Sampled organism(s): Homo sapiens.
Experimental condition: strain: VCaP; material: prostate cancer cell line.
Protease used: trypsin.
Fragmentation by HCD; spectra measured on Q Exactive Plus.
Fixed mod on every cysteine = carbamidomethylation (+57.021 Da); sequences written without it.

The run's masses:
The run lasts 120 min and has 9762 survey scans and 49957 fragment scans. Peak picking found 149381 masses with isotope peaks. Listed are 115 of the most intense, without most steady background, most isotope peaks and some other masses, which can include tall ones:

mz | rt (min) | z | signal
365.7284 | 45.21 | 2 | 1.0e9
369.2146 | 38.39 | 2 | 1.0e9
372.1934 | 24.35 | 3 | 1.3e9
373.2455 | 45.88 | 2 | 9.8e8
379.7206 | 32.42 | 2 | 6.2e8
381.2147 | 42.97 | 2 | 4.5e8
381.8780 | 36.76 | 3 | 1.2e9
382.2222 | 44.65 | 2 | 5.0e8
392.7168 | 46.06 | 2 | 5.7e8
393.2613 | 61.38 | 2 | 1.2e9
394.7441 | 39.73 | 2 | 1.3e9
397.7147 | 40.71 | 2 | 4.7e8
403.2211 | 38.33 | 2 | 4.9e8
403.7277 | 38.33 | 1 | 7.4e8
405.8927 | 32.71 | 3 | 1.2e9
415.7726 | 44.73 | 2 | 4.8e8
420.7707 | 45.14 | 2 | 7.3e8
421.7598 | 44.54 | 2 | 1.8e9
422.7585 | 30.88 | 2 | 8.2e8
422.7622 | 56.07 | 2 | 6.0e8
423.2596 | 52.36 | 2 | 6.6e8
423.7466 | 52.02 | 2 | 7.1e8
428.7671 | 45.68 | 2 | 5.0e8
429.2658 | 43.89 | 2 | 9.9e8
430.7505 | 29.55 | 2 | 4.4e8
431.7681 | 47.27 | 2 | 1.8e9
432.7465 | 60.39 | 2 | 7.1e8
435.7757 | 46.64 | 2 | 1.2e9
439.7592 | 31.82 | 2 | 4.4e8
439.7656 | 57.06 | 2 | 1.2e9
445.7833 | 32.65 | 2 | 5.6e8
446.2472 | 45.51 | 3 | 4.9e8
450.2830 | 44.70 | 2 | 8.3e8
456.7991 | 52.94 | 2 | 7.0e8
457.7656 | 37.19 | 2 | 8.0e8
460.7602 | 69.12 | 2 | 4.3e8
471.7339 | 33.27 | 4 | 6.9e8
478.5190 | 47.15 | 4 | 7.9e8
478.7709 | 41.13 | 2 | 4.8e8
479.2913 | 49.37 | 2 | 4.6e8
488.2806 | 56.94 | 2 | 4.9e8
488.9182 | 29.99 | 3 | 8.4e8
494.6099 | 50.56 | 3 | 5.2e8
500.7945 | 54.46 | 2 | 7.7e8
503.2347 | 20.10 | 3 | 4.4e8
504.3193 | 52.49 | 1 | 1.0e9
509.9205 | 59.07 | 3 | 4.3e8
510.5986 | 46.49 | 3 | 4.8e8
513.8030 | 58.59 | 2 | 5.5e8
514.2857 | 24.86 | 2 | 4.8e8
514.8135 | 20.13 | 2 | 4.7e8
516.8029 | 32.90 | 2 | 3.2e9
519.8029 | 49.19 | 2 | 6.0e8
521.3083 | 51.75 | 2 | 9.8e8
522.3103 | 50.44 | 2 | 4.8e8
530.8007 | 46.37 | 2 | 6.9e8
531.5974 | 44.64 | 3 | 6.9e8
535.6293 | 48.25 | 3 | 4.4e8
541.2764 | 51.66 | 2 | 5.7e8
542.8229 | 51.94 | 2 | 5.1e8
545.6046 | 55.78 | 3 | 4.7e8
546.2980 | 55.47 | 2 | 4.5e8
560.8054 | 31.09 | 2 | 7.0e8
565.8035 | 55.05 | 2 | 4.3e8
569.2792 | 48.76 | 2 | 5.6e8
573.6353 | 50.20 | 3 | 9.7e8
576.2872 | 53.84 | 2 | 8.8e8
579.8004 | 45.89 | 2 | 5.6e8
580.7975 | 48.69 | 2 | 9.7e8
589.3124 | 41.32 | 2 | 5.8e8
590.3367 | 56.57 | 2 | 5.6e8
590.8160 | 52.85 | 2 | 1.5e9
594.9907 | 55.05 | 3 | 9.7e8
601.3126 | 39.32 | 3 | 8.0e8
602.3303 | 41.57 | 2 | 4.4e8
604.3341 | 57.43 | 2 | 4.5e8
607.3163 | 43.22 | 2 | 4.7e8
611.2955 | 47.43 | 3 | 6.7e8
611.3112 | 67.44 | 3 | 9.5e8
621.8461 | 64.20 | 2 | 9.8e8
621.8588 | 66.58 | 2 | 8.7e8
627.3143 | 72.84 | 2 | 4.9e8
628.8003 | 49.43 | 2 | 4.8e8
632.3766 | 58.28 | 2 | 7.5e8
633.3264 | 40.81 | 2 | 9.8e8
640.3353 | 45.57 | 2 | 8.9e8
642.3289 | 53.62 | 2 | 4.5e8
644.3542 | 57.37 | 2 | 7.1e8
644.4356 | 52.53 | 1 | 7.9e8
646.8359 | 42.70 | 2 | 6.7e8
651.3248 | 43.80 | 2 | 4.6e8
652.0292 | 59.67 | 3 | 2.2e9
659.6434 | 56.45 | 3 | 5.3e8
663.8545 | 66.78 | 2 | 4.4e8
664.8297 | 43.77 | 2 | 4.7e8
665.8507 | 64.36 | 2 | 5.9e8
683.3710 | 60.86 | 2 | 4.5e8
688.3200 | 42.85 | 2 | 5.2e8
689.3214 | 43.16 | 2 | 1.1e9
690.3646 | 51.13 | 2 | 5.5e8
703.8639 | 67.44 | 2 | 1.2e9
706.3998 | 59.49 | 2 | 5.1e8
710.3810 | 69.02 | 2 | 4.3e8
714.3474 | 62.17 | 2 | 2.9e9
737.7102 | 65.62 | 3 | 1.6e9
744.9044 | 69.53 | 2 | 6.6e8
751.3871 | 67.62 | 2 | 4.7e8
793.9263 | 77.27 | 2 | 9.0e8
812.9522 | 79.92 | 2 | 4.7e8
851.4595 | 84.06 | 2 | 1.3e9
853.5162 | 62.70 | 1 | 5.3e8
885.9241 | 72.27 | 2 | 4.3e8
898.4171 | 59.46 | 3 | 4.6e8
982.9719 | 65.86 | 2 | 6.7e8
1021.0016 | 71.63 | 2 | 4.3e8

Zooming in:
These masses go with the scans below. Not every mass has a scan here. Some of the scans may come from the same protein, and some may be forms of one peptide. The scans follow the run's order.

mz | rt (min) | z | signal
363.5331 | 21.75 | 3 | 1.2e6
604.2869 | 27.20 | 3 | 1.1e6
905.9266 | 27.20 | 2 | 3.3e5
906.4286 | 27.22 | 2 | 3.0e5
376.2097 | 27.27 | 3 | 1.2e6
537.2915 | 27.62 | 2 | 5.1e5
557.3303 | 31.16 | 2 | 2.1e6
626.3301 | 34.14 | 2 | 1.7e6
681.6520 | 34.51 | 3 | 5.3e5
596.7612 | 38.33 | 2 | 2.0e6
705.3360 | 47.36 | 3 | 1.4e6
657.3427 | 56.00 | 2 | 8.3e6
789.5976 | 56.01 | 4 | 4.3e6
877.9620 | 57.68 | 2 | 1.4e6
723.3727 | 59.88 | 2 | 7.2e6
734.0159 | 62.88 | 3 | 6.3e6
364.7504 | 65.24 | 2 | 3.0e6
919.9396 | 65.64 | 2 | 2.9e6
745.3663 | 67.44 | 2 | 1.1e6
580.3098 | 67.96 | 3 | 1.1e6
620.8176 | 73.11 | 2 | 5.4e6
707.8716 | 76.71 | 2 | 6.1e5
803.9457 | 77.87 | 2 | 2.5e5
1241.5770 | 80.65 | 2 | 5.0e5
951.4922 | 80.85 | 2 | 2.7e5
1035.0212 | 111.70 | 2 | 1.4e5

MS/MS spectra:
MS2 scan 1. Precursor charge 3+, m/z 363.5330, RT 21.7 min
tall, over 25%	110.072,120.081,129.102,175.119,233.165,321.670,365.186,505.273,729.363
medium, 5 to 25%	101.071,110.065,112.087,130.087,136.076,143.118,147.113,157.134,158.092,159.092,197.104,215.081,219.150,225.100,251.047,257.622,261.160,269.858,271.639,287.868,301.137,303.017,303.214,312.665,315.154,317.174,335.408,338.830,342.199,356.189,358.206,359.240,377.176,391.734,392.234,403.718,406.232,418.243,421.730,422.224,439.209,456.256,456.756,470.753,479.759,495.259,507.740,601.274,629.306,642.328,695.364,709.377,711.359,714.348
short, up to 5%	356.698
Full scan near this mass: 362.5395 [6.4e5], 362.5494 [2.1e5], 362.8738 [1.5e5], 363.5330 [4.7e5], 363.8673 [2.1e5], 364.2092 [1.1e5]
Best match: VFLSHSDRK, near certain, 99%
Protein: Cyclin-dependent kinase 19 (CDK19, Q9BWU1)
Assigned peaks: 147.11: y(1) +K | 303.21: y(2) +R | 418.24: y(3) +D | 505.27: y(4) +S | 642.33: y(5) +H | 321.67: y(5)++ | 729.36: y(6) +S | 365.19: y(6)++ | 421.73: y(7)++ +L | 495.26: y(8)++ +F | 129.10: y(1)-H2O | 130.09: y(1)-NH3 | 312.67: y(5)-H2O++ | 711.36: y(6)-H2O | 219.15: a(2) | 197.10: int. SH-CO | 225.10: int. SH | 233.17: int. FL-CO | 261.16: int. FL | 110.07: imm(H) | 112.09: imm(R-NH3) | 120.08: imm(F)

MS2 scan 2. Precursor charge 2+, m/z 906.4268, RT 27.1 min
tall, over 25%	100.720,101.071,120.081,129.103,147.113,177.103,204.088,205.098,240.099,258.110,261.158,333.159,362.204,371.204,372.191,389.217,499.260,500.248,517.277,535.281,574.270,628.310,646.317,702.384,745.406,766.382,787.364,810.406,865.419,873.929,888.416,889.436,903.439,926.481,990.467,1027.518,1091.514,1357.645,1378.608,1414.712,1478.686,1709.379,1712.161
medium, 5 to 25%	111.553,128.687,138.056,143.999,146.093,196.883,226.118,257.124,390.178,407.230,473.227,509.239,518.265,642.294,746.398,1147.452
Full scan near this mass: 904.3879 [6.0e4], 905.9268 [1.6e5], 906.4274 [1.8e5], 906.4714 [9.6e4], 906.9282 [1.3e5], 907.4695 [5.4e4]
Best match: GFQGTTQTSHGSLM(+15.99)TNK selected as M+1, near certain, 99%
Protein: Terminal nucleotidyltransferase 4B (TENT4B, Q8NDF8)
Assigned peaks: 147.11: y(1) +K | 261.16: y(2) +N | 362.20: y(3) +T | 509.24: y(4) +M(+15.99) | 766.38: y(7) +GSL | 903.44: y(8) +H | 990.47: y(9) +S | 1091.51: y(10) +T | 1478.69: y(14) | 205.10: b(2) +GF | 333.16: b(3) +Q | 390.18: b(4) +G | 129.10: y(1)-H2O | 702.38: y(7)-CH4SO | 1027.52: y(10)-CH4SO | 574.27: b(6)-H2O | 177.10: a(2) | 873.93: prec-CH4SO++ | 101.07: imm(Q) | 120.08: imm(F)

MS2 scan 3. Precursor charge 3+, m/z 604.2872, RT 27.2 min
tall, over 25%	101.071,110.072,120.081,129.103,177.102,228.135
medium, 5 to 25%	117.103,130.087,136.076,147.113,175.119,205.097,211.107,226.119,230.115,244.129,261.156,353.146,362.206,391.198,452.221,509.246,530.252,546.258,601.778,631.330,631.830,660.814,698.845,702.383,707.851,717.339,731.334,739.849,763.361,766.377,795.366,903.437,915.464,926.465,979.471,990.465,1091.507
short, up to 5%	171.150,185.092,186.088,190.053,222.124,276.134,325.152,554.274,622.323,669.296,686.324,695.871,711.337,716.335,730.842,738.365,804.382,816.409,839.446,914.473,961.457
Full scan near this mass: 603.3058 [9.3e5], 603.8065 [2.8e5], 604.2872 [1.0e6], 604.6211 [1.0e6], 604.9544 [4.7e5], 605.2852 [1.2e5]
Best match: GFQGTTQTSHGSLM(+15.99)TNK, near certain, 99%
Protein: Terminal nucleotidyltransferase 4B (TENT4B, Q8NDF8)
Assigned peaks: 147.11: y(1) +K | 261.16: y(2) +N | 362.21: y(3) +T | 622.32: y(5) +LM(+15.99) | 766.38: y(7) +GS | 903.44: y(8) +H | 452.22: y(8)++ | 990.47: y(9) +S | 1091.51: y(10) +T | 546.26: y(10)++ | 660.81: y(12)++ +TQ | 711.34: y(13)++ +T | 739.85: y(14)++ +G | 205.10: b(2) +GF | 129.10: y(1)-H2O | 130.09: y(1)-NH3 | 244.13: y(2)-NH3 | 702.38: y(7)-CH4SO | 926.47: y(9)-CH4SO | 601.78: y(11)-NH3++ | 707.85: y(14)-CH4SO++ | 730.84: y(14)-H2O++ | 731.33: y(14)-NH3++ | 795.37: y(15)-NH3++ | 177.10: a(2) | 186.09: int. QG | 230.12: int. TQ | 276.13: int. FQ | 101.07: imm(Q) | 110.07: imm(H) | 120.08: imm(F)

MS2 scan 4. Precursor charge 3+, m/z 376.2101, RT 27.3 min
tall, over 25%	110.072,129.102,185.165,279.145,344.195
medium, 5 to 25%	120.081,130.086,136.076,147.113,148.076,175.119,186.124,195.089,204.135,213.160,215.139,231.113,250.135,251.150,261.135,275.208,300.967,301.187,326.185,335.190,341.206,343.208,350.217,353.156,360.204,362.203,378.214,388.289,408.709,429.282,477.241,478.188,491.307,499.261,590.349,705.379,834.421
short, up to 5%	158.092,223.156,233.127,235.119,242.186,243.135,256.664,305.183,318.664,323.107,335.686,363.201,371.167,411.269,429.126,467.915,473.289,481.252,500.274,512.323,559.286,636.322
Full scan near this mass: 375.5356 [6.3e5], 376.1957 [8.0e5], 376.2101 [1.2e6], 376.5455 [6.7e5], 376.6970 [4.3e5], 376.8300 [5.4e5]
Best match: (+27.99)-IHVLHHGTGK, very likely, 90%
Protein: Ubiquitin carboxyl-terminal hydrolase 39 (USP39, Q53GS9)
Assigned peaks: 147.11: y(1) +K | 204.14: y(2) +G | 305.18: y(3) +T | 362.20: y(4) +G | 499.26: y(5) +H | 250.14: y(5)++ | 636.32: y(6) +H | 318.66: y(6)++ | 279.15: b(2) +(+27.99)-IH | 378.21: b(3) +V | 129.10: y(1)-H2O | 130.09: y(1)-NH3 | 186.12: y(2)-H2O | 344.20: y(4)-H2O | 481.25: y(5)-H2O | 261.14: b(2)-H2O | 360.20: b(3)-H2O | 473.29: b(4)-H2O | 251.15: a(2) | 350.22: a(3) | 185.17: int. VL-CO | 195.09: int. HG | 213.16: int. VL | 353.16: int. HGTG | 110.07: imm(H)

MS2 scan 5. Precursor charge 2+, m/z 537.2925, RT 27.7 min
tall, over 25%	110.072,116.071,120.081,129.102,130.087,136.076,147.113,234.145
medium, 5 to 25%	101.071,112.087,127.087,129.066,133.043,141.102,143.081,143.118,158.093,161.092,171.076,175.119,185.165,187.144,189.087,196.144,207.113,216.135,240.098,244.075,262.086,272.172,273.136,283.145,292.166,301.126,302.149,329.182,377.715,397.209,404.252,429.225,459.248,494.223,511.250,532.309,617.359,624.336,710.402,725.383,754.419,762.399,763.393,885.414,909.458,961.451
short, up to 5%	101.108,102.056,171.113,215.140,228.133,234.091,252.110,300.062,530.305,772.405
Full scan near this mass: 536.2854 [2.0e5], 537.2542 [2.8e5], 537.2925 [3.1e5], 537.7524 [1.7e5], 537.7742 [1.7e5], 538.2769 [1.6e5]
Best match: none found
Some peaks fit a peptide that may have been co-isolated: STCTINYSK, charge 2, m/z 537.25; its peaks: 147.11: y(1) | 189.09: b(2) | 234.15: y(2) | 397.21: y(3) | 511.25: y(4) | 624.34: y(5) | 725.38: y(6) | 885.41: y(7)

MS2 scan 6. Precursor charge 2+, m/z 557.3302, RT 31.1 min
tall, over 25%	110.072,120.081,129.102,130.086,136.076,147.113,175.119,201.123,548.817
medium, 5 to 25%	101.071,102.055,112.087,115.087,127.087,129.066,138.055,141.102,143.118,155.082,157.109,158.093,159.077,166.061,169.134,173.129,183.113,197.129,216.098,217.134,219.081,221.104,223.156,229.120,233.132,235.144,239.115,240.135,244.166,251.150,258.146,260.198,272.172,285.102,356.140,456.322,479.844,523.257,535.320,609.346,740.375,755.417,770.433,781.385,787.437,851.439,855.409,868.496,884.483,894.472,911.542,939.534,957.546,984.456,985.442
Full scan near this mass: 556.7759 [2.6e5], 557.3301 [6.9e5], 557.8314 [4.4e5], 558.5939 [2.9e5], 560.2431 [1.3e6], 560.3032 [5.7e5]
Best match: RGLQATQLAR, near certain, 99%
Protein: Thiosulfate:glutathione sulfurtransferase (TSTD1, Q8NFU3)
Assigned peaks: 175.12: y(1) +R | 787.44: y(7) | 957.55: y(9) +GL | 755.42: b(7) | 868.50: b(8) +L | 939.53: b(9) +A | 157.11: y(1)-H2O | 158.09: y(1)-NH3 | 609.35: b(6)-H2O | 911.54: a(9) | 548.82: prec-NH3++ | 101.07: imm(Q) | 112.09: imm(R-NH3)

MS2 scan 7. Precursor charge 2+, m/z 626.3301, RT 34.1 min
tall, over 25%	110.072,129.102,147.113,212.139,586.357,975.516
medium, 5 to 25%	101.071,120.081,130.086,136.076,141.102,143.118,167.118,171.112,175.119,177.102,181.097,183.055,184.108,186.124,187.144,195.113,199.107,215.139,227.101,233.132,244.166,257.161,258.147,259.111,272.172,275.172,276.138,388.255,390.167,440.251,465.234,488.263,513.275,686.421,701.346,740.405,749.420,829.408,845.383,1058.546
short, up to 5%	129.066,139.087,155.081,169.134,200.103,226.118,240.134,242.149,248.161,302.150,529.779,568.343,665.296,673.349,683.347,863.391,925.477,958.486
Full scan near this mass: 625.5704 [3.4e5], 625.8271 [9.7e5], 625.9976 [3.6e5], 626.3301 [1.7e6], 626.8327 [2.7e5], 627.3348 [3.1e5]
Best match: KM(+15.99)PEYPTLQK selected as M+1, near certain, 99%
Protein: Cyclin-dependent kinase 19 (CDK19, Q9BWU1)
Assigned peaks: 147.11: y(1) +K | 275.17: y(2) +Q | 388.26: y(3) +L | 586.36: y(5) +PT | 749.42: y(6) +Y | 975.52: y(8) +PE | 488.26: y(8)++ | 276.14: b(2) +KM(+15.99) | 665.30: b(5) +PEY | 863.39: b(7) +PT | 129.10: y(1)-H2O | 130.09: y(1)-NH3 | 257.16: y(2)-H2O | 258.15: y(2)-NH3 | 568.34: y(5)-H2O | 212.14: b(2)-CH4SO | 259.11: b(2)-NH3 | 845.38: b(7)-H2O | 390.17: int. PEY | 440.25: int. PTLQ | 101.07: imm(Q) | 136.08: imm(Y)

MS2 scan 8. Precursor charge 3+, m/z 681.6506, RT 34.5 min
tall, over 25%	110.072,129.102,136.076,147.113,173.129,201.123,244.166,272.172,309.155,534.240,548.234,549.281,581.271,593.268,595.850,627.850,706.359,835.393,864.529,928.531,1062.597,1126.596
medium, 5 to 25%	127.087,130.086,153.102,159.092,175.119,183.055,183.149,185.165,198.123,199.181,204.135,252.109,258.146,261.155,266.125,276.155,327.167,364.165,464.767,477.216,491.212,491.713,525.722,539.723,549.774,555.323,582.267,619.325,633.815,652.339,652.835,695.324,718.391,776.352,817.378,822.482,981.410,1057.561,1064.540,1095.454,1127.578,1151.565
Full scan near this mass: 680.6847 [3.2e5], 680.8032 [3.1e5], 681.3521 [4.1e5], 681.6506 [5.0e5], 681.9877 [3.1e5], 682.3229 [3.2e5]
Best match: TGVHHYS(+27.99)GNNIELGTACGK, likely, 80%
Protein: Large ribosomal subunit protein eL30 (RPL30, P62888), if the peptide is right
Assigned peaks: 147.11: y(1) +K | 204.14: y(2) +G | 364.17: y(3) +C | 593.27: y(6) +GTA | 706.36: y(7) +L | 835.39: y(8) +E | 258.15: b(3) +TGV | 695.32: b(6) +HHY | 981.41: b(9) +S(+27.99)GN | 491.21: b(9)++ | 1095.45: b(10) +N | 548.23: b(10)++ | 129.10: y(1)-H2O | 130.09: y(1)-NH3 | 817.38: y(8)-H2O | 539.72: b(10)-NH3++ | 110.07: imm(H) | 136.08: imm(Y) | 491.71: b(9)++ isotope

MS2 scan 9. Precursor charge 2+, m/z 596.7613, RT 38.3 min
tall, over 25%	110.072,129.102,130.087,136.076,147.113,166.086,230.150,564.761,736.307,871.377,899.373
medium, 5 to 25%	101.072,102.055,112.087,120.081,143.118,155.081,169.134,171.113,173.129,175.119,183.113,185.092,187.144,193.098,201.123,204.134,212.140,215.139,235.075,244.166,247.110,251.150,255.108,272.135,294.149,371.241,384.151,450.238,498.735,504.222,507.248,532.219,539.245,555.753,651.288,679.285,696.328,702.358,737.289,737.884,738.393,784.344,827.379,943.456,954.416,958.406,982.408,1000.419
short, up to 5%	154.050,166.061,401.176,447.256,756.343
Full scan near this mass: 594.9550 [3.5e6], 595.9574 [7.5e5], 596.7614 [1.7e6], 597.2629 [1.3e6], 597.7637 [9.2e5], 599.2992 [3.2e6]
Best match: DREMFGYM(+15.99)K, near certain, 99%
Protein: NADH dehydrogenase [ubiquinone] 1 subunit C2 (NDUFC2, O95298) (or a close relative)
Assigned peaks: 147.11: y(1) +K | 294.15: y(2) +M(+15.99) | 539.25: y(8)++ | 272.14: b(2) +DR | 401.18: b(3) +E | 532.22: b(4) +M | 679.29: b(5) +F | 736.31: b(6) +G | 899.37: b(7) +Y | 129.10: y(1)-H2O | 130.09: y(1)-NH3 | 230.15: y(2)-CH4SO | 450.24: y(4)-CH4SO | 507.25: y(8)-CH4SO++ | 255.11: b(2)-NH3 | 384.15: b(3)-NH3 | 982.41: b(8)-CH4SO | 504.22: a(4) | 651.29: a(5) | 871.38: a(7) | 564.76: prec-CH4SO++ | 102.06: imm(E) | 112.09: imm(R-NH3) | 120.08: imm(F) | 136.08: imm(Y)

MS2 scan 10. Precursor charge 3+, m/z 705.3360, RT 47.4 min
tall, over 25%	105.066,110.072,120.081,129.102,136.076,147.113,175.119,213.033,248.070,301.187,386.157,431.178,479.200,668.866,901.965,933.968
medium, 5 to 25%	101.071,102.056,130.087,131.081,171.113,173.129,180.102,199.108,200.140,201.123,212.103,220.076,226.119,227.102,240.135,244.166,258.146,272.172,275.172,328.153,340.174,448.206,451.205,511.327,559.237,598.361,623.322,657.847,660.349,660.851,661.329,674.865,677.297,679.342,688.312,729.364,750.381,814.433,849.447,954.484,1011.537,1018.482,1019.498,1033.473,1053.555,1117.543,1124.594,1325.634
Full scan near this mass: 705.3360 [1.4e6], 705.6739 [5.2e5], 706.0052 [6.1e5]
Best match: SCPETLTHAVGM(+15.99)SESPIGPK, near certain, 99%
Protein: Tensin-3 (TNS3, Q68CZ2)
Assigned peaks: 147.11: y(1) +K | 244.17: y(2) +P | 301.19: y(3) +G | 511.33: y(5) +PI | 598.36: y(6) +S | 814.43: y(8) +SE | 1018.48: y(10) +GM(+15.99) | 933.97: y(18)++ | 248.07: b(2) +SC | 129.10: y(1)-H2O | 130.09: y(1)-NH3 | 954.48: y(10)-CH4SO | 1053.56: y(11)-CH4SO | 1124.59: y(12)-CH4SO | 901.97: y(18)-CH4SO++ | 220.08: a(2) | 328.15: int. PET | 679.34: int. PETLTH | 102.06: imm(E) | 110.07: imm(H)

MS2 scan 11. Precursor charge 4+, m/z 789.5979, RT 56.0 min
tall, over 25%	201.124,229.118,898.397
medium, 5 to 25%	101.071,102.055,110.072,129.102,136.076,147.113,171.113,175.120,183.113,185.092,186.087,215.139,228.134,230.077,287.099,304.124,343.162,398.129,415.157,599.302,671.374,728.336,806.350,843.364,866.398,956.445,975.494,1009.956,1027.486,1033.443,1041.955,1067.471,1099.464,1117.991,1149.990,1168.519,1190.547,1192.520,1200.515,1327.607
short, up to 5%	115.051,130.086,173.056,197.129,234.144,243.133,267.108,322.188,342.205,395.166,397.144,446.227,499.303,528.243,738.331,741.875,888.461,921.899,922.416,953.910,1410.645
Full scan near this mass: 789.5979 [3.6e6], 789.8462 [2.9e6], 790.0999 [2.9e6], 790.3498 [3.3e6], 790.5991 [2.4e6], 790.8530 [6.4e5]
Best match: VEIGGDGQTTDGTEPSHM(+15.99)HYALDENYFR, near certain, 99%
Protein: Galactocerebrosidase (GALC, P54803)
Assigned peaks: 175.12: y(1) +R | 322.19: y(2) +F | 728.34: y(5) +ENY | 843.36: y(6) +D | 956.45: y(7) +L | 1027.49: y(8) +A | 1190.55: y(9) +Y | 1327.61: y(10) +H | 806.35: y(12)++ +HM(+15.99) | 898.40: y(14)++ +PS | 1041.96: y(17)++ +GTE | 1099.46: y(18)++ +D | 1149.99: y(19)++ +T | 1200.52: y(20)++ +T | 229.12: b(2) +VE | 342.21: b(3) +I | 1410.65: y(11)-CH4SO | 866.40: y(14)-CH4SO++ | 953.91: y(15)-H2O++ | 1009.96: y(17)-CH4SO++ | 1033.44: y(17)-NH3++ | 1067.47: y(18)-CH4SO++ | 1117.99: y(19)-CH4SO++ | 1168.52: y(20)-CH4SO++ | 201.12: a(2) | 115.05: int. GG | 171.11: int. IG | 173.06: int. GD | 185.09: int. PS | 186.09: int. GQ | 215.14: int. EI-CO | 228.13: int. IGG | 230.08: int. GGD | 243.13: int. EI | 287.10: int. GGDG | 343.16: int. IGGD | 101.07: imm(Q) | 102.06: imm(E) | 110.07: imm(H) | 136.08: imm(Y)

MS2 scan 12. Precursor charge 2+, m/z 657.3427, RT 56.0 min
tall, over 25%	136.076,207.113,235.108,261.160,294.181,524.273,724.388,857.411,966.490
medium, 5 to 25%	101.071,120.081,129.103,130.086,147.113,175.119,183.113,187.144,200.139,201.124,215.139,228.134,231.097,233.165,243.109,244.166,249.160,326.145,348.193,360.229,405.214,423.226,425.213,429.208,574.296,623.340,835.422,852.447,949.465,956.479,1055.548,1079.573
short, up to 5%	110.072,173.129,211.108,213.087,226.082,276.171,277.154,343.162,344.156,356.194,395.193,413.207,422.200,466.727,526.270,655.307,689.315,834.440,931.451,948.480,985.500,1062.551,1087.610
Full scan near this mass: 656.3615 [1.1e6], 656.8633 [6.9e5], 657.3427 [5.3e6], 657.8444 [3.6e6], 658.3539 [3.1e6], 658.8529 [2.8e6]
Best match: AYLNQTVTEFK, near certain, 99%
Protein: Ubiquitin carboxyl-terminal hydrolase 47 (USP47, Q96K76)
Assigned peaks: 147.11: y(1) +K | 294.18: y(2) +F | 423.23: y(3) +E | 524.27: y(4) +T | 623.34: y(5) +V | 724.39: y(6) +T | 852.45: y(7) +Q | 966.49: y(8) +N | 1079.57: y(9) +L | 235.11: b(2) +AY | 348.19: b(3) +L | 129.10: y(1)-H2O | 130.09: y(1)-NH3 | 276.17: y(2)-H2O | 277.15: y(2)-NH3 | 405.21: y(3)-H2O | 834.44: y(7)-H2O | 835.42: y(7)-NH3 | 948.48: y(8)-H2O | 949.47: y(8)-NH3 | 1062.55: y(9)-NH3 | 207.11: a(2) | 173.13: int. TV-CO | 183.11: int. TV-H2O | 200.14: int. LN-CO | 201.12: int. TV | 213.09: int. TE-H2O | 228.13: int. LN | 231.10: int. TE | 243.11: int. NQ | 326.15: int. NQT-H2O | 344.16: int. NQT | 356.19: int. LNQ | 101.07: imm(Q) | 120.08: imm(F) | 136.08: imm(Y)

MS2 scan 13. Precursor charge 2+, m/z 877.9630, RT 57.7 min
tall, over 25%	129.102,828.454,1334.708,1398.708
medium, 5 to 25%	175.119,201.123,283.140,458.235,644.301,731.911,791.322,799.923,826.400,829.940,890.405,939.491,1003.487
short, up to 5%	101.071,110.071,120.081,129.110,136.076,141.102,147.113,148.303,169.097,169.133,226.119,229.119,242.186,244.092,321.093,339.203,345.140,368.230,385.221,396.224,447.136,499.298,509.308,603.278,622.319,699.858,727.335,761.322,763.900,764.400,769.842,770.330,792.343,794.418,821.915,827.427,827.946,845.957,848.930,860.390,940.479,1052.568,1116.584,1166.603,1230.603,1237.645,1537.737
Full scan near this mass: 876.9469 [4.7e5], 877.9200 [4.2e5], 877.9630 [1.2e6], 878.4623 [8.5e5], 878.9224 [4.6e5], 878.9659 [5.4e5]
Best match: DLKPANILVM(+15.99)GEGPER, near certain, 99%
Protein: Cyclin-dependent kinase 19 (CDK19, Q9BWU1) (or a close relative)
Assigned peaks: 175.12: y(1) +R | 458.24: y(4) +GPE | 644.30: y(6) +GE | 890.41: y(8) +VM(+15.99) | 1003.49: y(9) +L | 1116.58: y(10) +I | 1230.60: y(11) +N | 1398.71: y(13) +PA | 699.86: y(13)++ | 763.90: y(14)++ +K | 229.12: b(2) +DL | 727.34: y(7)-CH4SO | 939.49: y(9)-CH4SO | 1052.57: y(10)-CH4SO | 1334.71: y(13)-CH4SO | 339.20: b(3)-H2O | 622.32: b(6)-NH3 | 201.12: a(2) | 845.96: prec-CH4SO++ | 244.09: int. GEG | 283.14: int. PAN | 396.22: int. PANI | 509.31: int. PANIL | 764.40: y(14)++ isotope

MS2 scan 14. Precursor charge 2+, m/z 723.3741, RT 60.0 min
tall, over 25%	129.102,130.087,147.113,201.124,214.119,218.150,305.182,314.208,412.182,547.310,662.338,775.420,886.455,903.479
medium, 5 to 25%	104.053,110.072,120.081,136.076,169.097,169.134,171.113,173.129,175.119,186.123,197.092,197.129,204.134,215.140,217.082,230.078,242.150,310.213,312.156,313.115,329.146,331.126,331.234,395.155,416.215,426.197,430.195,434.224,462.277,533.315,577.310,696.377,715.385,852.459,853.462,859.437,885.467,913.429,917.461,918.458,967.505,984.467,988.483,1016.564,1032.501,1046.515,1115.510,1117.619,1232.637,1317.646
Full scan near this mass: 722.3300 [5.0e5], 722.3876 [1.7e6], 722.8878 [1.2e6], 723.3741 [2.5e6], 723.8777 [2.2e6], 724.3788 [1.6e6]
Best match: KSEIEYYAMLAK, near certain, 99%
Protein: Large ribosomal subunit protein eL30 (RPL30, P62888)
Assigned peaks: 147.11: y(1) +K | 218.15: y(2) +A | 331.23: y(3) +L | 462.28: y(4) +M | 533.32: y(5) +A | 696.38: y(6) +Y | 859.44: y(7) +Y | 988.48: y(8) +E | 1317.65: y(11) +SEI | 913.43: b(7) | 984.47: b(8) +A | 1115.51: b(9) +M | 129.10: y(1)-H2O | 130.09: y(1)-NH3 | 201.12: y(2)-NH3 | 314.21: y(3)-NH3 | 104.05: imm(M) | 136.08: imm(Y)
Likely also present: VNDTIQIDLETGK, charge 2, m/z 723.38; its peaks: 204.13: y(2) | 214.12: b(2) | 305.18: y(3) | 329.15: b(3) | 430.20: b(4) | 434.22: y(4) | 547.31: y(5) | 662.34: y(6) | 775.42: y(7) | 903.48: y(8) | 1016.56: y(9) | 1117.62: y(10) | 1232.64: y(11)

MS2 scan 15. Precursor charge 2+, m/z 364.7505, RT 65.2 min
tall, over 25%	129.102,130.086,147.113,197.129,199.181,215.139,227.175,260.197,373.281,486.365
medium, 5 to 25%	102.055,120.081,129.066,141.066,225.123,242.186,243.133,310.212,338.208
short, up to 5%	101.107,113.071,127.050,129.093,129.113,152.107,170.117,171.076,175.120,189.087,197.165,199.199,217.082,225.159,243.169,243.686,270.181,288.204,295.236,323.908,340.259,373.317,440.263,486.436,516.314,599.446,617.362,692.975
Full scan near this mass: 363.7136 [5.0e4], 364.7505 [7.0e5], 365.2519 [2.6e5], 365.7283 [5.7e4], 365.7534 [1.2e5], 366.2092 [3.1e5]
Best match: not identified

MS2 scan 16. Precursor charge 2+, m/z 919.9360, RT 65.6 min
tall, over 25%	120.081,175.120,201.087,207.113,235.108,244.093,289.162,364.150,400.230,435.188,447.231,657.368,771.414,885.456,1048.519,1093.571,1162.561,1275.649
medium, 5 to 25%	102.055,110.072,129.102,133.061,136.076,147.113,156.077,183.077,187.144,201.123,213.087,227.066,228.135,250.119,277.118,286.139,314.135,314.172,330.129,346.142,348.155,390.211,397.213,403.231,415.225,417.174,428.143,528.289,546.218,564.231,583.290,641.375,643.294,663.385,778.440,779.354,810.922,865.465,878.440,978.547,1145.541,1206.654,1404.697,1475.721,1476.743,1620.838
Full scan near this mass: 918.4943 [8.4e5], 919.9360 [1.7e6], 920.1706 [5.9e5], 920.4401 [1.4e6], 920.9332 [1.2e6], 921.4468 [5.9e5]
Best match: SFEAEINYNNPLGTGGR, near certain, 99%
Protein: Ubiquitin carboxyl-terminal hydrolase 19 (USP19, O94966)
Assigned peaks: 175.12: y(1) +R | 289.16: y(3) +GG | 390.21: y(4) +T | 447.23: y(5) +G | 657.37: y(7) +PL | 771.41: y(8) +N | 885.46: y(9) +N | 1048.52: y(10) +Y | 1162.56: y(11) +N | 1275.65: y(12) +I | 1404.70: y(13) +E | 1475.72: y(14) +A | 235.11: b(2) +SF | 364.15: b(3) +E | 435.19: b(4) +A | 564.23: b(5) +E | 1145.54: y(11)-NH3 | 346.14: b(3)-H2O | 417.17: b(4)-H2O | 546.22: b(5)-H2O | 207.11: a(2) | 183.08: int. EA-H2O | 201.09: int. EA | 228.14: int. IN | 277.12: int. FE | 314.17: int. AEI | 330.13: int. EAE | 348.16: int. FEA | 102.06: imm(E) | 120.08: imm(F) | 136.08: imm(Y)

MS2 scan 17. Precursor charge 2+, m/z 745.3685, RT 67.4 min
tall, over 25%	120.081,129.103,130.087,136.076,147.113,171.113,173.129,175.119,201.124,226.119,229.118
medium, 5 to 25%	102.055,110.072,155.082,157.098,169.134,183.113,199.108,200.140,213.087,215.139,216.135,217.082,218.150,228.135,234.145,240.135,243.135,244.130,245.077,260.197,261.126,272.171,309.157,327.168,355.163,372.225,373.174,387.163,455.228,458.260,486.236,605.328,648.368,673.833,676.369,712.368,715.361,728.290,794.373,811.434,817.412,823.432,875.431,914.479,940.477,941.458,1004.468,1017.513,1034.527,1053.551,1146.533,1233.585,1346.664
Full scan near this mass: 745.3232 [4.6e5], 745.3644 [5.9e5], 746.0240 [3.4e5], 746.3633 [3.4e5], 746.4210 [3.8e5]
Best match: (+27.99)-KSEIEYYAM(+15.99)LAK, likely, 70%; else KS(+27.99)EIEYYAM(+15.99)LAK, long shot, 10%; else K(+27.99)SEIEYYAM(+15.99)LAK, long shot, 10%
Protein: Large ribosomal subunit protein eL30 (RPL30, P62888)
Assigned peaks (top candidate): 147.11: y(1) +K | 218.15: y(2) +A | 712.37: y(6) | 875.43: y(7) +Y | 1004.47: y(8) +E | 157.10: b(1) +(+27.99)-K | 244.13: b(2) +S | 373.17: b(3) +E | 130.09: y(1)-NH3 | 200.14: y(2)-H2O | 201.12: y(2)-NH3 | 648.37: y(6)-CH4SO | 811.43: y(7)-CH4SO | 940.48: y(8)-CH4SO | 226.12: b(2)-H2O | 355.16: b(3)-H2O | 129.10: a(1) | 216.14: a(2) | 102.06: imm(E) | 136.08: imm(Y)

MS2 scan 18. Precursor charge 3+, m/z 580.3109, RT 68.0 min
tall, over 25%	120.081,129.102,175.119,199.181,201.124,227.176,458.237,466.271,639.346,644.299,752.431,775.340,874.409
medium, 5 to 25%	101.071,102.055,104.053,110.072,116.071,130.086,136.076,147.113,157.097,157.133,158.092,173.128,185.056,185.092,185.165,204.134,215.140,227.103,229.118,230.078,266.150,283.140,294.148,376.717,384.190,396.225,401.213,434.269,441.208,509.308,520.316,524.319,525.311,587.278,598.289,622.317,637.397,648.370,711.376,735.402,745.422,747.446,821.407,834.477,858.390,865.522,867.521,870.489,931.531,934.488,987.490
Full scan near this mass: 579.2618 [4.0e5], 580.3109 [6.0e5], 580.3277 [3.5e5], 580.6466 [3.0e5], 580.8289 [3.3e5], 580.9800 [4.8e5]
Compared with scan 13, this peptide measures about 16.00 Da lighter. Recurring here: that scan's b(2), y(1), y(4) and y(6). Shifted by that mass: that scan's y(8) to 874.41, y(9) to 987.49.
Best match: DLKPANILVMGEGPER, near certain, 99%
Protein: Cyclin-dependent kinase 19 (CDK19, Q9BWU1) (or a close relative)
Assigned peaks: 175.12: y(1) +R | 401.21: y(3) +PE | 458.24: y(4) +G | 587.28: y(5) +E | 644.30: y(6) +G | 775.34: y(7) +M | 874.41: y(8) +V | 987.49: y(9) +L | 229.12: b(2) +DL | 639.35: b(6) | 752.43: b(7) +I | 376.72: b(7)++ | 865.52: b(8) +L | 158.09: y(1)-NH3 | 384.19: y(3)-NH3 | 441.21: y(4)-NH3 | 622.32: b(6)-NH3 | 735.40: b(7)-NH3 | 201.12: a(2) | 199.18: int. IL-CO | 227.10: int. PE | 227.18: int. IL | 283.14: int. PAN | 396.23: int. PANI | 509.31: int. PANIL | 102.06: imm(E) | 104.05: imm(M)

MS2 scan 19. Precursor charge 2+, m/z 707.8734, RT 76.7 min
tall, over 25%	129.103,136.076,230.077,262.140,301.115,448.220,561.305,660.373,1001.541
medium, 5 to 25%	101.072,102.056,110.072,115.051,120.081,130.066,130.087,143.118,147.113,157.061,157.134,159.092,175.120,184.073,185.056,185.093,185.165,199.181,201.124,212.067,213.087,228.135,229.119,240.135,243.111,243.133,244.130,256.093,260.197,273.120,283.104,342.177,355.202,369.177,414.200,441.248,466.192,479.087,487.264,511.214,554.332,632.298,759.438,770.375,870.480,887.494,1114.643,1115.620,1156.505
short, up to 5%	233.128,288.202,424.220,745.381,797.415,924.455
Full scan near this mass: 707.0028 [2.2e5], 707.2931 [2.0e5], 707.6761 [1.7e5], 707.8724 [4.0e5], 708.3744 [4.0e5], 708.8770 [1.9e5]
Best match: NN(+0.98)ALNQVVLWDK, likely, 70%; else N(+0.98)NALNQVVLWDK, long shot, 30%
Protein: Signal peptidase complex subunit 3 (SPCS3, P61009)
Assigned peaks (top candidate): 147.11: y(1) +K | 262.14: y(2) +D | 448.22: y(3) +W | 561.31: y(4) +L | 660.37: y(5) +V | 759.44: y(6) +V | 887.49: y(7) +Q | 1001.54: y(8) +N | 230.08: b(2) +NN(+0.98) | 301.12: b(3) +A | 414.20: b(4) +L | 129.10: y(1)-H2O | 130.09: y(1)-NH3 | 244.13: y(2)-H2O | 870.48: y(7)-NH3 | 212.07: b(2)-H2O | 283.10: b(3)-H2O | 511.21: b(5)-NH3 | 273.12: a(3) | 228.14: int. LN | 243.11: int. NQ | 342.18: int. NQV | 441.25: int. NQVV | 101.07: imm(Q) | 159.09: imm(W)

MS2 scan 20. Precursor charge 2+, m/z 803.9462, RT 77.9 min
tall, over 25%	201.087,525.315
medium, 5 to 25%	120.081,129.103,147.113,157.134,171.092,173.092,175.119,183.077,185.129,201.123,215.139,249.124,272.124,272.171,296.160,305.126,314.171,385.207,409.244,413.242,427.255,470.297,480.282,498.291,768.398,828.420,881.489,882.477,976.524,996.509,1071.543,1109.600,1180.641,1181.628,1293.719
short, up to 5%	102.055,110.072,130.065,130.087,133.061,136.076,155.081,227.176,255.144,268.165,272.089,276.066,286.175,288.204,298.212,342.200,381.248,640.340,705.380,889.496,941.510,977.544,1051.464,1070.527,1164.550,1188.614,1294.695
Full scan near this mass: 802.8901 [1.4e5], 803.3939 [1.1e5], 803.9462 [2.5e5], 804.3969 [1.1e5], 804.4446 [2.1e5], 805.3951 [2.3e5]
Best match: EAILALDIQDPGVPR, near certain, 99%
Protein: Semaphorin-4A (SEMA4A, Q9H3S1)
Assigned peaks: 175.12: y(1) +R | 272.17: y(2) +P | 525.32: y(5) +PGV | 640.34: y(6) +D | 768.40: y(7) +Q | 881.49: y(8) +I | 996.51: y(9) +D | 1109.60: y(10) +L | 1180.64: y(11) +A | 1293.72: y(12) +L | 201.09: b(2) +EA | 314.17: b(3) +I | 427.26: b(4) +L | 498.29: b(5) +A | 255.14: y(2)-NH3 | 183.08: b(2)-H2O | 296.16: b(3)-H2O | 409.24: b(4)-H2O | 480.28: b(5)-H2O | 102.06: a(1) | 173.09: a(2) | 286.18: a(3) | 470.30: a(5) | 155.08: int. PG | 157.13: int. AI-CO | 185.13: int. AI | 227.18: int. IL | 298.21: int. AIL | 342.20: int. LDI | 413.24: int. LALD

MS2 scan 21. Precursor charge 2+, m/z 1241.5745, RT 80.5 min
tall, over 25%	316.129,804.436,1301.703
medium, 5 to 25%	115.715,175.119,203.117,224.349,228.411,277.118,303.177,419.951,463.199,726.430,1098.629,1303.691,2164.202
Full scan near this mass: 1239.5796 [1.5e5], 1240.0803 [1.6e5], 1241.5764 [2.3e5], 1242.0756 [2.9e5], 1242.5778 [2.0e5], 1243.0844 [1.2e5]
Best match: WEFEESEEDPVTSIPYQLQR, very likely, 90%
Protein: Ubiquitin carboxyl-terminal hydrolase 47 (USP47, Q96K76)
Assigned peaks: 175.12: y(1) +R | 303.18: y(2) +Q | 804.44: y(6) | 316.13: b(2) +WE | 463.20: b(3) +F | 277.12: int. EF

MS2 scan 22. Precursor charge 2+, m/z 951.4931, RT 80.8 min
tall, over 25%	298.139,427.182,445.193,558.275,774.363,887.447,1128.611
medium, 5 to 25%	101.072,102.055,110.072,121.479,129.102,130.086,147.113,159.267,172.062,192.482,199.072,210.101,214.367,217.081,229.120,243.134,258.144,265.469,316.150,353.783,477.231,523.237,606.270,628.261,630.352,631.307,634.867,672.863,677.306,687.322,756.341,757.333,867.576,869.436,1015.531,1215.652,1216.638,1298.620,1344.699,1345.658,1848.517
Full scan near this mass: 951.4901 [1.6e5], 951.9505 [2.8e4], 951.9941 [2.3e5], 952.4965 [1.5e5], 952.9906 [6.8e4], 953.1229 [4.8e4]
Best match: (+27.99)-SLSELESLKLPAESNEK, very likely, 90%
Protein: Oxysterol-binding protein 1 (OSBP, P22059)
Assigned peaks: 147.11: y(1) +K | 477.23: y(4) +SNE | 606.27: y(5) +E | 677.31: y(6) +A | 1215.65: y(11) | 1344.70: y(12) +E | 672.86: y(12)++ | 229.12: b(2) +(+27.99)-SL | 316.15: b(3) +S | 445.19: b(4) +E | 558.28: b(5) +L | 687.32: b(6) +E | 774.36: b(7) +S | 887.45: b(8) +L | 1015.53: b(9) +K | 1128.61: b(10) +L | 129.10: y(1)-H2O | 130.09: y(1)-NH3 | 258.14: y(2)-H2O | 757.33: y(7)-NH3 | 298.14: b(3)-H2O | 427.18: b(4)-H2O | 756.34: b(7)-H2O | 869.44: b(8)-H2O | 199.07: int. SE-H2O | 217.08: int. SE | 243.13: int. EL | 628.26: int. PAESNE | 102.06: imm(E)

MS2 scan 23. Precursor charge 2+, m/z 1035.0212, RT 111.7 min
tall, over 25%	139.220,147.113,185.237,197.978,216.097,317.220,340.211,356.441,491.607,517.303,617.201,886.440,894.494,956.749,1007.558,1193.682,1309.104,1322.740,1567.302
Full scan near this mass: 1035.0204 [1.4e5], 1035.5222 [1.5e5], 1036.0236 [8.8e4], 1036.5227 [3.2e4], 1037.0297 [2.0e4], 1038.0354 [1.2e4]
Best match: QSSESDIESVIYTIEAVAK, very likely, 90%
Protein: HMG box transcription factor BBX (BBX, Q8WY36)
Assigned peaks: 147.11: y(1) +K | 317.22: y(3) +VA | 517.30: y(5) +EA | 894.49: y(8) +YTI | 1007.56: y(9) +I | 1193.68: y(11) +SV | 1322.74: y(12) +E | 216.10: b(2) +QS | 617.20: b(6)-NH3

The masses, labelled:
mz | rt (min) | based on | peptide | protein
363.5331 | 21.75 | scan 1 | VFLSHSDRK | CDK19
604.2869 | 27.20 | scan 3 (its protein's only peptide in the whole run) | GFQGTTQTSHGSLM(+15.99)TNK | TENT4B (rests on one peptide)
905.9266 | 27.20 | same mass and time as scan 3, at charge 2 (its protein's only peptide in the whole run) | GFQGTTQTSHGSLM(+15.99)TNK | TENT4B (rests on one peptide)
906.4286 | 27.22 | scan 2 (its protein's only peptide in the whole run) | GFQGTTQTSHGSLM(+15.99)TNK selected as M+1 | TENT4B (rests on one peptide)
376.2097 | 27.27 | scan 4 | (+27.99)-IHVLHHGTGK | USP39
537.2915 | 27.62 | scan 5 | unlabelled | -
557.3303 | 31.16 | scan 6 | RGLQATQLAR | TSTD1
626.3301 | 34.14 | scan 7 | KM(+15.99)PEYPTLQK selected as M+1 | CDK19
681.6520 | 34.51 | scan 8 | TGVHHYS(+27.99)GNNIELGTACGK (uncertain) | RPL30, if the peptide is right
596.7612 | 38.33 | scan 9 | DREMFGYM(+15.99)K | NDUFC2 (or a close relative)
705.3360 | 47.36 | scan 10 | SCPETLTHAVGM(+15.99)SESPIGPK | TNS3
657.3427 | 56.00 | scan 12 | AYLNQTVTEFK | USP47
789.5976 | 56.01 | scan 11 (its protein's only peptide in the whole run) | VEIGGDGQTTDGTEPSHM(+15.99)HYALDENYFR | GALC (rests on one peptide)
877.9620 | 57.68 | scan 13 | DLKPANILVM(+15.99)GEGPER | CDK19 (or a close relative)
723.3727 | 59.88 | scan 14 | KSEIEYYAMLAK | RPL30
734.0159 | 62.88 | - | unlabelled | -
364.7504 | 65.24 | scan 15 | unlabelled | -
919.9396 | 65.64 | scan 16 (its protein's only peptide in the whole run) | SFEAEINYNNPLGTGGR | USP19 (rests on one peptide)
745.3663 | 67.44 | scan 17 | (+27.99)-KSEIEYYAM(+15.99)LAK (site uncertain) | RPL30
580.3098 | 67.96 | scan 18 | DLKPANILVMGEGPER | CDK19 (or a close relative)
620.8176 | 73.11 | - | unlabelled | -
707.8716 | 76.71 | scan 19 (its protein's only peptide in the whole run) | NN(+0.98)ALNQVVLWDK (site uncertain) | SPCS3 (rests on one peptide)
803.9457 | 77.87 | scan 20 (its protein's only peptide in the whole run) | EAILALDIQDPGVPR | SEMA4A (rests on one peptide)
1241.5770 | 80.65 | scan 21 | WEFEESEEDPVTSIPYQLQR | USP47
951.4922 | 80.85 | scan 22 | (+27.99)-SLSELESLKLPAESNEK | OSBP
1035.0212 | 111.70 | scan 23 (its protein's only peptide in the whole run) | QSSESDIESVIYTIEAVAK | BBX (rests on one peptide)

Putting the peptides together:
- Scans 1, 7, 13 and 18: 3 peptides of Cyclin-dependent kinase 19 (CDK19, Q9BWU1). These scans cover residues 84-92, 151-166 and 272-281 of its 502 residues. 1 of the peptides could also come from a close relative.
- Scans 12 and 21: 2 peptides of Ubiquitin carboxyl-terminal hydrolase 47 (USP47, Q96K76). These scans cover residues 219-238 and 736-746 of its 1375 residues.